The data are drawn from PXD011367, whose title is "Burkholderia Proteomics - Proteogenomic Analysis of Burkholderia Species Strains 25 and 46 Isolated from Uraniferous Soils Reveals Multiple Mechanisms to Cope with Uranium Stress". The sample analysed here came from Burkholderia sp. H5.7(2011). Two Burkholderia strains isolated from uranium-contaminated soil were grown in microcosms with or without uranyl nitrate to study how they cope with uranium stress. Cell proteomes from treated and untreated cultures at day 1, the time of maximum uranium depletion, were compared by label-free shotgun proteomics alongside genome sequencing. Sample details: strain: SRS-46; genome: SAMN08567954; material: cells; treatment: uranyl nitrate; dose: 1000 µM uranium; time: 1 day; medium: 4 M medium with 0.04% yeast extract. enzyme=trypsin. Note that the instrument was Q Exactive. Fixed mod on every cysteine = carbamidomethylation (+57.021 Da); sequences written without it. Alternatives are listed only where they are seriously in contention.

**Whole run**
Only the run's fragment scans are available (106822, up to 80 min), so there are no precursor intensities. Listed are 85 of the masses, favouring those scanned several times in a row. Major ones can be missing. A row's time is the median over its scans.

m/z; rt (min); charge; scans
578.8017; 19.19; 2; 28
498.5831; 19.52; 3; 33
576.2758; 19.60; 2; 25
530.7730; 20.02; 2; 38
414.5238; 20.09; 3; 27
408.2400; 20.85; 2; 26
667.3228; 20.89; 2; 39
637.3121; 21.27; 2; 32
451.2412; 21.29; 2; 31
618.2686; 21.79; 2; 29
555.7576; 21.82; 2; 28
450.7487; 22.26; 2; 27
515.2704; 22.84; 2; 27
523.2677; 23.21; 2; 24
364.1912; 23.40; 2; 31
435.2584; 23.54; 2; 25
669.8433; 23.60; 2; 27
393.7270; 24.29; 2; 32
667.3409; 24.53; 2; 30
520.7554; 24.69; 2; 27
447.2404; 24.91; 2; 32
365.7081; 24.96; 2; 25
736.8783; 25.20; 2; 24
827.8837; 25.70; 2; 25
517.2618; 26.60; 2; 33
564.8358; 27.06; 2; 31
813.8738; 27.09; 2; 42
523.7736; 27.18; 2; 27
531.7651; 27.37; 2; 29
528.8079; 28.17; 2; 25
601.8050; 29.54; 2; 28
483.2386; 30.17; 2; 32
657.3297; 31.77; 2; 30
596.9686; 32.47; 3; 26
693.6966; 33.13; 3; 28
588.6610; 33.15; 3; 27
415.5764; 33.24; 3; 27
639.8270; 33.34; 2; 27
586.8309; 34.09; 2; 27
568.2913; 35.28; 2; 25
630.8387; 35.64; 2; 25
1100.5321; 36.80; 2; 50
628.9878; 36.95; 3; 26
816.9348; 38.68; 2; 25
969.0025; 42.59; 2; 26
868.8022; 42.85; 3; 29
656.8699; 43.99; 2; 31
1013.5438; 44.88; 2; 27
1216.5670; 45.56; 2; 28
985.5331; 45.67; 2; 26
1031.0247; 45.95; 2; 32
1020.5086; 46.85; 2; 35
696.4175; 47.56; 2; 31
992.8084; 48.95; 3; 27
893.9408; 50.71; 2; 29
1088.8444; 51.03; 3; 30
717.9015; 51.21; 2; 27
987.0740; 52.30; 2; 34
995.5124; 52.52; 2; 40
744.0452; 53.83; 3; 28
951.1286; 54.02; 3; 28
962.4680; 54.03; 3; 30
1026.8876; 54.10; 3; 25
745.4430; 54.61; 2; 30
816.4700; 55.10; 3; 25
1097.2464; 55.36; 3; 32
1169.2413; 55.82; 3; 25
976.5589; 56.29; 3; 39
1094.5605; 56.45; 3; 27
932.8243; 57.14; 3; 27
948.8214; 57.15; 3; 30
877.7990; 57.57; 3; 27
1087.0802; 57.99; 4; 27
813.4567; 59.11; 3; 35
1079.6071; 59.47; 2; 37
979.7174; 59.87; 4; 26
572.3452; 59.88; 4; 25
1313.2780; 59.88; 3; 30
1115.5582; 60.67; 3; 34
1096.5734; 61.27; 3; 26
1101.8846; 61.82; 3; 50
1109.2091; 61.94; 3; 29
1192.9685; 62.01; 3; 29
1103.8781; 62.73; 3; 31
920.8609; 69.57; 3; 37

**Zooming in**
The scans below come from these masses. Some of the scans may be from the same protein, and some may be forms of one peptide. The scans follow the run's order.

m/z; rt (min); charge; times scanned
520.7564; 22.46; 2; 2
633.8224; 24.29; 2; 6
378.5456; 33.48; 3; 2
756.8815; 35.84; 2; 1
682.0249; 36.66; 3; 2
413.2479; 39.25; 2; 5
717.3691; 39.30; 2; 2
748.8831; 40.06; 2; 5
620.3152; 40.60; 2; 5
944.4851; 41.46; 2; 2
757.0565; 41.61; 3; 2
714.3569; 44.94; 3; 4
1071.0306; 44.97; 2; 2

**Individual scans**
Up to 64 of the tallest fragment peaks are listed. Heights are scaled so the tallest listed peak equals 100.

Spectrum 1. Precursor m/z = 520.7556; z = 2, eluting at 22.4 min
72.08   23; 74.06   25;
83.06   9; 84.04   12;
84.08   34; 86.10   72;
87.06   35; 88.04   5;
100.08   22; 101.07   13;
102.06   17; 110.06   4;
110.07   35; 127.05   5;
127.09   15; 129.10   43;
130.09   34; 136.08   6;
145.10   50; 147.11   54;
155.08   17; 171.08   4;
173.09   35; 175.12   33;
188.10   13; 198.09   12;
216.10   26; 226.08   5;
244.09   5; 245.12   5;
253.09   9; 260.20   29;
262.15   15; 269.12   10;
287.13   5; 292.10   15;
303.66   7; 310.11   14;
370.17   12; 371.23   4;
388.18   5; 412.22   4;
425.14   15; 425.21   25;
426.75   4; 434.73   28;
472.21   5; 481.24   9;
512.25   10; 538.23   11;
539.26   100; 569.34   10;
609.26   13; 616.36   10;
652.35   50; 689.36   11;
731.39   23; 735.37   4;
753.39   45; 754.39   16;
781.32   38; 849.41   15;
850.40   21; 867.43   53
Sequences that fit:
#1 GDHDLNEIK [99%]
Source protein: Proline--tRNA ligase (proS, A0A0J5WG24, Burkholderia cepacia)
Peak identities: 84.04: imm(E-H2O) | 84.08: imm(K-NH3) | 86.10: imm(L/I) | 87.06: imm(N) | 88.04: imm(D) | 102.06: imm(E) | 110.07: imm(H) | 129.10: y1-H2O | 130.09: y1-NH3 | 147.11: y1 | 260.20: y2 | 292.10: b3-H2O | 310.11: b3 | 371.23: y3-H2O | 425.14: b4 | 434.73: y7++ | 472.21: DLNE internal | 538.23: b5 | 616.36: y5 | 731.39: y6 | 781.32: b7
Likely co-fragmented peptide: ATNTINYSR (2+, m/z 520.26): 173.09: b2 | 175.12: y1 | 262.15: y2 | 287.13: b3 | 388.18: b4 | 425.21: y3 | 539.26: y4 | 867.43: y7

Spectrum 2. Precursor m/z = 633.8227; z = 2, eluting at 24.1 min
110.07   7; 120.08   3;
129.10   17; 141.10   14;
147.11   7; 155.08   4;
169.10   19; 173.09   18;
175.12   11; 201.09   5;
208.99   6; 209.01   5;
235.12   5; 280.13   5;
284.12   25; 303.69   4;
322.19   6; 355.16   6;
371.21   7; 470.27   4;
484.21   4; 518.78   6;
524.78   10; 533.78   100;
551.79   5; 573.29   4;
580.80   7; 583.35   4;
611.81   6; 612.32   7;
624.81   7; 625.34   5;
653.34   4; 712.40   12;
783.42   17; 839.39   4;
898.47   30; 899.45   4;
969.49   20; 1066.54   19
Sequences that fit:
#1 EAPADAEIVSHK [99%]
Source protein: Proline--tRNA ligase (proS, A0A0J5WG24, Burkholderia cepacia)
Peak identities: 110.07: imm(H) | 129.10: y1-H2O | 141.10: AP-CO internal | 147.11: y1 | 169.10: AP internal | 173.09: a2 | 201.09: b2 | 280.13: b3-H2O | 284.12: PAD internal | 355.16: APAD internal | 371.21: y3 | 470.27: y4 | 484.21: b5 | 524.78: y10-H2O++ | 533.78: y10++ | 583.35: y5 | 624.81: prec-H2O++ | 712.40: y6 | 783.42: y7 | 898.47: y8 | 969.49: y9 | 1066.54: y10

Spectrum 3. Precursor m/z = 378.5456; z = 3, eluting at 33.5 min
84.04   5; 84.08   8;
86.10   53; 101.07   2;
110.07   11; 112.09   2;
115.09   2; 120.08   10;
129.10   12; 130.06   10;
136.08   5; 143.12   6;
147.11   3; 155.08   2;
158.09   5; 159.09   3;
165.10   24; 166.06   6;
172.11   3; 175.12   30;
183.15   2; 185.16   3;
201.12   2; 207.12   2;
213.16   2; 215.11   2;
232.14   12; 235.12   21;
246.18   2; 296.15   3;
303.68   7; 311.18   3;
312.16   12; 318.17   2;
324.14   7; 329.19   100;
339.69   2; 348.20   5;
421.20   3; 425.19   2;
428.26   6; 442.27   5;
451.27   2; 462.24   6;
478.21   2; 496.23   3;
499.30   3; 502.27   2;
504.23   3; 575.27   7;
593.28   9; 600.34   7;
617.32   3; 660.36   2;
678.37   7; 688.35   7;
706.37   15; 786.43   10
Sequences that fit:
#1 LPHWTAVPGR [99%]
Source protein: Putative pterin-4-alpha-carbinolamine dehydratase (WK53_31340, A0AAW3NBV4, Burkholderia ubonensis)
Peak identities: 86.10: imm(L/I) | 110.07: imm(H) | 112.09: imm(R-NH3) | 155.08: PG internal | 158.09: y1-NH3 | 159.09: imm(W) | 165.10: y3++ | 175.12: y1 | 183.15: a2 | 207.12: PH-CO internal | 215.11: y2-NH3 | 232.14: y2 | 235.12: PH internal | 296.15: HW-CO internal | 311.18: y3-H2O | 312.16: y3-NH3 | 318.17: b5++ | 324.14: HW internal | 329.19: y3 | 348.20: b3 | 421.20: PHW internal | 428.26: y4 | 462.24: y8++ | 496.23: HWTA internal | 499.30: y5 | 593.28: PHWTA internal | 600.34: y6 | 617.32: b5-H2O | 678.37: a6 | 688.35: b6-H2O | 706.37: b6 | 786.43: y7

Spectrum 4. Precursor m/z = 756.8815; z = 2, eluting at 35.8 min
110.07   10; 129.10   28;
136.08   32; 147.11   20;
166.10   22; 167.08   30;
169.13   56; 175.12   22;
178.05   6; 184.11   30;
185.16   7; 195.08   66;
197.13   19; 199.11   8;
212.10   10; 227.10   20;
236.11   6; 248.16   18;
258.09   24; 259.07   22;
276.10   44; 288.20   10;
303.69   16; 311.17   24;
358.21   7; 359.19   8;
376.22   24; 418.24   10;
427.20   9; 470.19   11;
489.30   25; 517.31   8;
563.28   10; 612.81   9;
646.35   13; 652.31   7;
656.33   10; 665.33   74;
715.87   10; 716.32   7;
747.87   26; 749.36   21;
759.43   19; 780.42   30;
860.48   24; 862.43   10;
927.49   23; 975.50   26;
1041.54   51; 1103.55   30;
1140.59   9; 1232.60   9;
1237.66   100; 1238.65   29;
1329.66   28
Sequences that fit:
#1 QM[Oxidation]PVNFYQIQTK [99%]
Source protein: Proline--tRNA ligase (proS, A0A0J5WG24, Burkholderia cepacia)
Peak identities: 129.10: y1-H2O | 136.08: imm(Y) | 147.11: y1 | 212.10: b2-CH4SO | 248.16: y2 | 258.09: b2-H2O | 259.07: b2-NH3 | 276.10: b2 | 311.17: PVN internal | 358.21: y3-H2O | 359.19: y3-NH3 | 376.22: y3 | 489.30: y4 | 716.32: b6-NH3 | 747.87: prec-H2O++ | 749.36: PVNFYQ internal | 780.42: y6 | 927.49: y7 | 1041.54: y8 | 1140.59: y9 | 1237.66: y10

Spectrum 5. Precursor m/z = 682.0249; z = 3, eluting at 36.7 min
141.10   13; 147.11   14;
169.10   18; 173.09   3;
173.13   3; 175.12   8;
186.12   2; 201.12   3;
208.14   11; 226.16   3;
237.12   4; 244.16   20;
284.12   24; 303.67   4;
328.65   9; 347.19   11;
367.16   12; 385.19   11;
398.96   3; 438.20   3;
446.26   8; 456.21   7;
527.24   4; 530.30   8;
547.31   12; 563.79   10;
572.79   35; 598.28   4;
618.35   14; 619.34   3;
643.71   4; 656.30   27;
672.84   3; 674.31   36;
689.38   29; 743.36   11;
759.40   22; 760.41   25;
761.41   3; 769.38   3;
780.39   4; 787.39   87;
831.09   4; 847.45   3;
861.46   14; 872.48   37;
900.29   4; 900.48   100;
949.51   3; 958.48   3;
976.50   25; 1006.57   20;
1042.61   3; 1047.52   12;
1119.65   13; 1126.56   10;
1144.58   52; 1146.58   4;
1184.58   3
Sequences that fit:
#1 RDTEATLLPADTAAATVAEK [99%]
Source protein: a variant or close relative of Proline--tRNA ligase (proS, A0A0J5WG24, Burkholderia cepacia)
Peak identities: 141.10: PA-CO internal | 147.11: y1 | 169.10: PA internal | 173.09: AT internal | 173.13: TV-CO internal | 201.12: TV internal | 284.12: PAD internal | 328.65: b6-H2O++ | 347.19: y3 | 385.19: b7-H2O++ | 446.26: y4 | 456.21: PADTA internal | 527.24: PADTAA internal | 547.31: y5 | 563.79: y12-H2O++ | 572.79: y12++ | 618.35: y6 | 656.30: b6-H2O | 674.31: b6 | 689.38: y7 | 759.40: a7 | 760.41: y8 | 769.38: b7-H2O | 787.39: b7 | 861.46: y9 | 872.48: a8 | 900.48: b8 | 958.48: y10-H2O | 976.50: y10 | 1126.56: y12-H2O | 1144.58: y12

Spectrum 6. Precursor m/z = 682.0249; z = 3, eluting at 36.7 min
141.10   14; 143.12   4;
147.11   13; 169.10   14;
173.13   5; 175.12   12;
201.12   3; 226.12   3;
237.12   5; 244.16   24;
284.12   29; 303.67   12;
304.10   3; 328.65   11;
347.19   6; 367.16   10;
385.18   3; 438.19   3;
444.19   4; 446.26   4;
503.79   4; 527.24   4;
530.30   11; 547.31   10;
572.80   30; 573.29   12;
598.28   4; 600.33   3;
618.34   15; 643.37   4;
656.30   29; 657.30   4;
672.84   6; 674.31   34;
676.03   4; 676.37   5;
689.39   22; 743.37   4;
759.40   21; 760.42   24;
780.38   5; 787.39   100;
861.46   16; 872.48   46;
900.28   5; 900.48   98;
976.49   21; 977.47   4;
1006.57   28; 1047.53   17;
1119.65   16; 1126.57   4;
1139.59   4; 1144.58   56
The same precursor as scan 5 and at about the same time. The peaks in common include that scan's y5, y6, y7, y8, y9, y10, y12 and y12++.
Sequences that fit:
#1 RDTEATLLPADTAAATVAEK [99%]
Source protein: a variant or close relative of Proline--tRNA ligase (proS, A0A0J5WG24, Burkholderia cepacia)
Peak identities: 141.10: PA-CO internal | 147.11: y1 | 169.10: PA internal | 173.13: TV-CO internal | 201.12: TV internal | 284.12: PAD internal | 328.65: b6-H2O++ | 347.19: y3 | 446.26: y4 | 547.31: y5 | 572.80: y12++ | 600.33: y6-H2O | 618.34: y6 | 656.30: b6-H2O | 674.31: b6 | 676.03: prec-H2O+++ | 689.39: y7 | 759.40: a7 | 760.42: y8 | 787.39: b7 | 861.46: y9 | 872.48: a8 | 900.48: b8 | 976.49: y10 | 1047.53: y11 | 1126.57: y12-H2O | 1144.58: y12

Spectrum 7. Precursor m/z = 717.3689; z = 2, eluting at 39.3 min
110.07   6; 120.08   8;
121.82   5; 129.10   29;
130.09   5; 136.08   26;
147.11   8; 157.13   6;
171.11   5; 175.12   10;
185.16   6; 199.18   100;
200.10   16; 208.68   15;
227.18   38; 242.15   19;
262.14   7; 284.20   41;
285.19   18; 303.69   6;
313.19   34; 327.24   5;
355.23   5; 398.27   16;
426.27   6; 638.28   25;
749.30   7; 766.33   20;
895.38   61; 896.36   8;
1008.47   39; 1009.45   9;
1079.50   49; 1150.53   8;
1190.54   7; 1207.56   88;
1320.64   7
Sequences that fit:
#1 ILGAAIEQNFDDK [99%]
Source protein: Proline--tRNA ligase (proS, A0A0J5WG24, Burkholderia cepacia)
Peak identities: 120.08: imm(F) | 129.10: y1-H2O | 130.09: y1-NH3 | 147.11: y1 | 171.11: LG internal | 199.18: a2 | 200.10: GAA internal | 227.18: b2 | 242.15: LGA internal | 262.14: y2 | 284.20: b3 | 313.19: LGAA internal | 327.24: a4 | 355.23: b4 | 398.27: a5 | 426.27: b5 | 638.28: y5 | 749.30: y6-NH3 | 766.33: y6 | 895.38: y7 | 1008.47: y8 | 1079.50: y9 | 1150.53: y10 | 1190.54: y11-NH3 | 1207.56: y11 | 1320.64: y12

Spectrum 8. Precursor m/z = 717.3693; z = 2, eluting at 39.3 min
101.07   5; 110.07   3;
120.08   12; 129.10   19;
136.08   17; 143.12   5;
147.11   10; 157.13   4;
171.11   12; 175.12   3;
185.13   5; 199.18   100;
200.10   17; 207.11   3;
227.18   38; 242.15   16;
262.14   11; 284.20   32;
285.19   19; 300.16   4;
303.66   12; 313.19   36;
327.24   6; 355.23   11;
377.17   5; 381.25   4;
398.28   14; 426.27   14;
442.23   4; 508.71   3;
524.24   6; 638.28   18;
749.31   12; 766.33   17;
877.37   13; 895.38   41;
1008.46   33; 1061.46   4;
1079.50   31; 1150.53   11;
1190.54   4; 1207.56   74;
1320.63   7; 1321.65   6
Same precursor as scan 7 and at about the same time. The peaks in common include scan 7's y5, y6, y7, y8, y9, y10, y11 and y12.
Sequences that fit:
#1 ILGAAIEQNFDDK [99%]
Source protein: Proline--tRNA ligase (proS, A0A0J5WG24, Burkholderia cepacia)
Peak identities: 101.07: imm(Q) | 120.08: imm(F) | 129.10: y1-H2O | 143.12: LG-CO internal | 147.11: y1 | 157.13: AI-CO internal | 171.11: LG internal | 185.13: AI internal | 199.18: a2 | 200.10: GAA internal | 227.18: b2 | 242.15: LGA internal | 262.14: y2 | 284.20: b3 | 313.19: LGAA internal | 327.24: a4 | 355.23: b4 | 377.17: y3 | 398.28: a5 | 426.27: b5 | 442.23: AIEQ internal | 524.24: y4 | 638.28: y5 | 749.31: y6-NH3 | 766.33: y6 | 877.37: y7-H2O | 895.38: y7 | 1008.46: y8 | 1079.50: y9 | 1150.53: y10 | 1190.54: y11-NH3 | 1207.56: y11 | 1320.63: y12

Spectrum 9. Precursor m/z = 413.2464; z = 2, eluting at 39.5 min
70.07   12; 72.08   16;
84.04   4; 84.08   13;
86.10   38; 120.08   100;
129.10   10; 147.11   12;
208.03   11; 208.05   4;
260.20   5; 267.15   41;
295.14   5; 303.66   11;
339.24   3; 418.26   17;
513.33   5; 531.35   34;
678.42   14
Sequences that fit:
#1 FFIGTLK [99%]
Source protein: Proline--tRNA ligase (proS, A0A0J5WG24, Burkholderia cepacia)
Peak identities: 84.08: imm(K-NH3) | 86.10: imm(L/I) | 120.08: imm(F) | 129.10: y1-H2O | 147.11: y1 | 260.20: y2 | 267.15: a2 | 295.14: b2 | 418.26: y4 | 531.35: y5 | 678.42: y6

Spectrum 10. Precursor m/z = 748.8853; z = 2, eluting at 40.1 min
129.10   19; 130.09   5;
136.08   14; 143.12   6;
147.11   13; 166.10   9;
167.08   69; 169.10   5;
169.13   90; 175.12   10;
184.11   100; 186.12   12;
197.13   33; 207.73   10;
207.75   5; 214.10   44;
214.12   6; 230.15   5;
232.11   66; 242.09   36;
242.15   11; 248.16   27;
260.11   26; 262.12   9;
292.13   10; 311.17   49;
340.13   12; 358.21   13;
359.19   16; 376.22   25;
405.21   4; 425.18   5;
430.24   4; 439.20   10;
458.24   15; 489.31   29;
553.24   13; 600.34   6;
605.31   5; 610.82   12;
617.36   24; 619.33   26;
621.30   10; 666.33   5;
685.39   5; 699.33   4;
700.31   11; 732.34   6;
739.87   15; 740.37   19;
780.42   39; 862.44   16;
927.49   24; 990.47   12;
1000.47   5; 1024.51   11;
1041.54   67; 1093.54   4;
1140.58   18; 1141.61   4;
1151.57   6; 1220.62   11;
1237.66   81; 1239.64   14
Against scan 4, the neutral mass is about 15.99 Da lighter. Shared peaks include that scan's y1, y2, y3, y4, y6, y7, y8 and y10. Shifted by that mass: that scan's b2 to 260.11.
Sequences that fit:
#1 QMPVNFYQIQTK [99%]
Source protein: Proline--tRNA ligase (proS, A0A0J5WG24, Burkholderia cepacia)
Peak identities: 129.10: y1-H2O | 130.09: y1-NH3 | 136.08: imm(Y) | 147.11: y1 | 169.13: PV-CO internal | 186.12: VN-CO internal | 197.13: PV internal | 214.12: VN internal | 230.15: y2-H2O | 232.11: a2 | 242.09: b2-H2O | 242.15: QI internal | 248.16: y2 | 260.11: b2 | 262.12: NF internal | 292.13: YQ internal | 311.17: PVN internal | 340.13: b3-NH3 | 358.21: y3-H2O | 359.19: y3-NH3 | 376.22: y3 | 405.21: YQI internal | 425.18: NFY internal | 439.20: b4-NH3 | 458.24: PVNF internal | 489.31: y4 | 553.24: b5-NH3 | 600.34: y5-NH3 | 610.82: y10-NH3++ | 617.36: y5 | 619.33: y10++ | 621.30: PVNFY internal | 699.33: b6-H2O | 700.31: b6-NH3 | 739.87: prec-H2O++ | 740.37: prec-NH3++ | 780.42: y6 | 927.49: y7 | 1024.51: y8-NH3 | 1041.54: y8 | 1220.62: y10-NH3 | 1237.66: y10

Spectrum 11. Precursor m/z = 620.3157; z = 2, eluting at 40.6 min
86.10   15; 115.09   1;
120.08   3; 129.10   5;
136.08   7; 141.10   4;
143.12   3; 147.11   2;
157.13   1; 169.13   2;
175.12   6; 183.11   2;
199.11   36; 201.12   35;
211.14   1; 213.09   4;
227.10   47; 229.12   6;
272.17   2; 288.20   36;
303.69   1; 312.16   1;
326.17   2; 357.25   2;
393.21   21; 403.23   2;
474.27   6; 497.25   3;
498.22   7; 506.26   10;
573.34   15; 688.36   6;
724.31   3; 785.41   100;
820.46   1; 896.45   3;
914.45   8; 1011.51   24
Sequences that fit:
#1 DLPEPEVADVR [99%]
Source protein: a variant or close relative of Proline--tRNA ligase (proS, A0A0J5WG24, Burkholderia cepacia)
Peak identities: 86.10: imm(L/I) | 175.12: y1 | 199.11: PE-CO internal | 201.12: a2 | 211.14: LP internal | 227.10: PE internal | 229.12: b2 | 326.17: b3 | 393.21: y7++ | 497.25: y9-H2O++ | 506.26: y9++ | 688.36: y6 | 785.41: y7 | 896.45: y8-H2O | 914.45: y8 | 1011.51: y9

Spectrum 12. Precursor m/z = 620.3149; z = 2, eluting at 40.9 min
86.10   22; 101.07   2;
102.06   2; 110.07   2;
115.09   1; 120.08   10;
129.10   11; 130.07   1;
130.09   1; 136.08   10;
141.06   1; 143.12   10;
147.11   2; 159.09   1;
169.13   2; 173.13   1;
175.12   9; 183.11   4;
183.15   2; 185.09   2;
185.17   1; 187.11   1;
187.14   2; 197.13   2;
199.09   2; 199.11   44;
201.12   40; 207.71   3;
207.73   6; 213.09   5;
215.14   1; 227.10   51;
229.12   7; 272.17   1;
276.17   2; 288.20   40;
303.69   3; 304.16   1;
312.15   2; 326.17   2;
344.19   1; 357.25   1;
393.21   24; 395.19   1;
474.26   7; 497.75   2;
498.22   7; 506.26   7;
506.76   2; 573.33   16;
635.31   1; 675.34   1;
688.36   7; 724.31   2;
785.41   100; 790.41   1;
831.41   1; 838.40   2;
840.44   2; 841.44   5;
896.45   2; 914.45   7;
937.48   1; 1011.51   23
The same precursor as scan 11 and at about the same time. The peaks in common include scan 11's b3, y1, y6, y7, y7++, y8, y9 and y9++.
Sequences that fit:
#1 DLPEPEVADVR [95%]
Source protein: a variant or close relative of Proline--tRNA ligase (proS, A0A0J5WG24, Burkholderia cepacia)
Peak identities: 86.10: imm(L/I) | 102.06: imm(E) | 175.12: y1 | 199.11: PE-CO internal | 201.12: a2 | 227.10: PE internal | 229.12: b2 | 326.17: b3 | 393.21: y7++ | 506.26: y9++ | 688.36: y6 | 785.41: y7 | 896.45: y8-H2O | 914.45: y8 | 1011.51: y9

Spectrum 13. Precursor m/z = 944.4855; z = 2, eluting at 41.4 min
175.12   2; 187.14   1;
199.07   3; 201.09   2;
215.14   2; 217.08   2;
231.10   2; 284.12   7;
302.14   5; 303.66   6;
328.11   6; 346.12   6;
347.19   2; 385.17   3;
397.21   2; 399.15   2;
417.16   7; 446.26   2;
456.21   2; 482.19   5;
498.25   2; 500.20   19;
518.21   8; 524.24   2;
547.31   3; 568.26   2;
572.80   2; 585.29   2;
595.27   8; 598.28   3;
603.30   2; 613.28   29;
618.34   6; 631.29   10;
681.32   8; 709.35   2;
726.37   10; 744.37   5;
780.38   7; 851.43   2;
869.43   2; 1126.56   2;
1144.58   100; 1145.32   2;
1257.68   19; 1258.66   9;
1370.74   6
Against scan 5, this peptide measures about 156.10 Da lighter. The peaks in common include that scan's y3, y4, y5, y6, y12 and y12++. Shifted by that mass: scan 5's b6 to 518.21 (b5 here), b7 to 631.29 (b6 here), b8 to 744.37 (b7 here).
Sequences that fit:
#1 DTEATLLPADTAAATVAEK [99%]
Source protein: a variant or close relative of Proline--tRNA ligase (proS, A0A0J5WG24, Burkholderia cepacia)
Peak identities: 187.14: TL-CO internal | 199.07: b2-H2O | 201.09: EA internal | 215.14: TL internal | 217.08: b2 | 231.10: TE internal | 284.12: PAD internal | 302.14: TEA internal | 328.11: b3-H2O | 346.12: b3 | 347.19: y3 | 385.17: PADT internal | 397.21: LPAD internal | 399.15: b4-H2O | 417.16: b4 | 446.26: y4 | 456.21: PADTA internal | 500.20: b5-H2O | 518.21: b5 | 547.31: y5 | 572.80: y12++ | 603.30: a6 | 613.28: b6-H2O | 618.34: y6 | 631.29: b6 | 726.37: b7-H2O | 744.37: b7 | 1126.56: y12-H2O | 1144.58: y12 | 1257.68: y13 | 1370.74: y14

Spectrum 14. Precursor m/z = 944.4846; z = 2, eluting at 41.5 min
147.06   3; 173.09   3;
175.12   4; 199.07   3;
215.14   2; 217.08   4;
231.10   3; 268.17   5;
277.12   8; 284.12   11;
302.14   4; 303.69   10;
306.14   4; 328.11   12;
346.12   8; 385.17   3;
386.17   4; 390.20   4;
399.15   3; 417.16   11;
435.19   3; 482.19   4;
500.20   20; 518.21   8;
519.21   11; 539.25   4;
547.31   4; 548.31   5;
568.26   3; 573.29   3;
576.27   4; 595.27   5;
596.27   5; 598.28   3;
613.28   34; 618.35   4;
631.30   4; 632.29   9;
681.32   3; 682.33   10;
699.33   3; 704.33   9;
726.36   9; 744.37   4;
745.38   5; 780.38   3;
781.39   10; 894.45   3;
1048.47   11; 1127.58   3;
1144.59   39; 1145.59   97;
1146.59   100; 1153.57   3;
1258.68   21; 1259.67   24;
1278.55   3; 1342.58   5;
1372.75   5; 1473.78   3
Same precursor as scan 13 and at about the same time. Shared peaks include that scan's b3, b4, b5, b6, b7, y5, y6 and y12.
Sequences that fit:
#1 DTEATLLPADTAAATVAEK [90%]
Source protein: a variant or close relative of Proline--tRNA ligase (proS, A0A0J5WG24, Burkholderia cepacia)
Peak identities: 199.07: b2-H2O | 217.08: b2 | 284.12: PAD internal | 302.14: TEA internal | 328.11: b3-H2O | 346.12: b3 | 385.17: PADT internal | 399.15: b4-H2O | 417.16: b4 | 500.20: b5-H2O | 518.21: b5 | 547.31: y5 | 613.28: b6-H2O | 618.35: y6 | 631.30: b6 | 726.36: b7-H2O | 744.37: b7 | 894.45: b9-H2O | 1127.58: y12-NH3 | 1144.59: y12

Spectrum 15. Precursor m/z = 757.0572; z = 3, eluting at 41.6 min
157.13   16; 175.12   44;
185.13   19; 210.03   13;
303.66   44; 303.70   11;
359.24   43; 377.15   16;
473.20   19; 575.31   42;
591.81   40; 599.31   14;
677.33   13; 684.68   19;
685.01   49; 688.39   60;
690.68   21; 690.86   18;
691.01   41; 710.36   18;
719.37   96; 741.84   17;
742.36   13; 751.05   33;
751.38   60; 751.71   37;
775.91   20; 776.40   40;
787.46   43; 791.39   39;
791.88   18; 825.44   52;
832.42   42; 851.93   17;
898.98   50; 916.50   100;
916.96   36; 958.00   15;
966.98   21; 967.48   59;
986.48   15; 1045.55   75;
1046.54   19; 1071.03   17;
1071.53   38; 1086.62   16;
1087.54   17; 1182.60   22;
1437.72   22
Sequences that fit:
#1 KDNDFVIGPTHEEVITDIAR [99%]
Source protein: Proline--tRNA ligase (proS, A0A0J5WG24, Burkholderia cepacia)
Peak identities: 157.13: IA-CO internal | 175.12: y1 | 185.13: IA internal | 359.24: y3 | 377.15: NDF internal | 473.20: b4 | 575.31: y5 | 591.81: y10++ | 677.33: b12++ | 688.39: y6 | 690.86: y12++ | 710.36: y13-H2O++ | 719.37: y13++ | 741.84: b13++ | 751.05: prec-H2O+++ | 751.38: prec-NH3+++ | 775.91: y14++ | 787.46: y7 | 791.39: b14++ | 825.44: y15++ | 832.42: b7 | 898.98: y16++ | 916.50: y8 | 986.48: b9 | 1045.55: y9 | 1071.03: y19++ | 1071.53: y19++ iso1 | 1087.54: b10 | 1182.60: y10 | 1437.72: y13

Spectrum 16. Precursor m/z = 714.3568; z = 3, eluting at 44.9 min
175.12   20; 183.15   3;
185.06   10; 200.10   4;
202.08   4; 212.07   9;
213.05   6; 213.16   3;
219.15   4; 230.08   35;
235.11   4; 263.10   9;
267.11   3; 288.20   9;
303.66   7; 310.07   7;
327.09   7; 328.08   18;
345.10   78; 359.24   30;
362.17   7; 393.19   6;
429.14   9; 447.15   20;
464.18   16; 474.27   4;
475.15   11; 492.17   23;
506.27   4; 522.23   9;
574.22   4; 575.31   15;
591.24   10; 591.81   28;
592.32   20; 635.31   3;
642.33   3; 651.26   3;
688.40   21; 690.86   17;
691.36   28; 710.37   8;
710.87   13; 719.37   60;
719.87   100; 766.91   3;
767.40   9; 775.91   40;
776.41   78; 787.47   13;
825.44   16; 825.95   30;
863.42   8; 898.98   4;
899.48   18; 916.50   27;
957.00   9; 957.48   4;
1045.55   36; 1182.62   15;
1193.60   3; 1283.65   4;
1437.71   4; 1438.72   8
Compared with scan 15, the neutral mass is about 128.10 Da lighter. Recurring here: scan 15's y9, y10, y10++, y12++, y13++, y14++, y15++ and y16++. Moved by the same mass: that scan's b4 to 345.10 (b3 here).
Sequences that fit:
#1 DNDFVIGPTHEEVITDIAR [99%]
Source protein: Proline--tRNA ligase (proS, A0A0J5WG24, Burkholderia cepacia)
Peak identities: 175.12: y1 | 202.08: a2 | 212.07: b2-H2O | 213.05: b2-NH3 | 213.16: VI internal | 230.08: b2 | 235.11: DF-CO internal | 263.10: DF internal | 267.11: HE internal | 327.09: b3-H2O | 328.08: b3-NH3 | 345.10: b3 | 359.24: y3 | 362.17: DFV internal | 393.19: GPTH internal | 464.18: a4 | 474.27: y4 | 475.15: b4-NH3 | 492.17: b4 | 574.22: b5-NH3 | 575.31: y5 | 591.24: b5 | 591.81: y10++ | 642.33: y11++ | 688.40: y6 | 690.86: y12++ | 710.37: y13-H2O++ | 710.87: y13-H2O++ iso1 | 719.37: y13++ | 719.87: y13++ iso1 | 766.91: y14-H2O++ | 767.40: y14-NH3++ | 775.91: y14++ | 787.47: y7 | 825.44: y15++ | 825.95: y15++ iso1 | 898.98: y16++ | 899.48: y8-NH3 | 916.50: y8 | 1045.55: y9 | 1182.62: y10 | 1283.65: y11

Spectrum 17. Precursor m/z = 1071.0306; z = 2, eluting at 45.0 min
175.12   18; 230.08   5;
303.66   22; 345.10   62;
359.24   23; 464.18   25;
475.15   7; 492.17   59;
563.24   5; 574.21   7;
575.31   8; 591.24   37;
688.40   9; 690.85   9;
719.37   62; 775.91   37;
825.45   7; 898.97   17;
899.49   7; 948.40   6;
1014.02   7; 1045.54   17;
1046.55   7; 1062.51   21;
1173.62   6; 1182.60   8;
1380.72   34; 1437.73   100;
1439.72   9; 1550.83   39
The same neutral mass as scan 16, in a different charge state and at about the same time. The peaks in common include that scan's y6, y9, y10, y12++, y13++, y14++, y15++ and y16++.
Sequences that fit:
#1 DNDFVIGPTHEEVITDIAR [99%]
Source protein: Proline--tRNA ligase (proS, A0A0J5WG24, Burkholderia cepacia)
Peak identities: 175.12: y1 | 230.08: b2 | 345.10: b3 | 359.24: y3 | 464.18: a4 | 475.15: b4-NH3 | 492.17: b4 | 563.24: a5 | 574.21: b5-NH3 | 575.31: y5 | 591.24: b5 | 688.40: y6 | 690.85: y12++ | 719.37: y13++ | 775.91: y14++ | 825.45: y15++ | 898.97: y16++ | 899.49: y8-NH3 | 1045.54: y9 | 1062.51: prec-NH3++ | 1182.60: y10 | 1380.72: y12 | 1437.73: y13 | 1550.83: y14

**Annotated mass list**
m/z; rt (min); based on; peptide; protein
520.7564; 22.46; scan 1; GDHDLNEIK; proS
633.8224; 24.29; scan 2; EAPADAEIVSHK; proS
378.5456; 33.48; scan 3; LPHWTAVPGR; Putative pterin-4-alpha-carbinolamine dehydratase (A0AAW3NBV4)
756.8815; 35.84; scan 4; QM[Oxidation]PVNFYQIQTK; proS
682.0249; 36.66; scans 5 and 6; RDTEATLLPADTAAATVAEK; a variant or close relative of proS
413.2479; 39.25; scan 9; FFIGTLK; proS
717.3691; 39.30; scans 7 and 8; ILGAAIEQNFDDK; proS
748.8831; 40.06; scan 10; QMPVNFYQIQTK; proS
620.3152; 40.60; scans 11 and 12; DLPEPEVADVR; a variant or close relative of proS
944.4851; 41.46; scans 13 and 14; DTEATLLPADTAAATVAEK; a variant or close relative of proS
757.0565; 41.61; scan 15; KDNDFVIGPTHEEVITDIAR; proS
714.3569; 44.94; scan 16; DNDFVIGPTHEEVITDIAR; proS
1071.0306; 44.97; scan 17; DNDFVIGPTHEEVITDIAR; proS

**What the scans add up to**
- Scans 1, 2, 4, 5, 6, 7, 8, 9, 10, 11, 12, 13, 14, 15, 16 and 17: 10 peptides of Proline--tRNA ligase (proS, A0A0J5WG24, Burkholderia cepacia) or of its close relatives.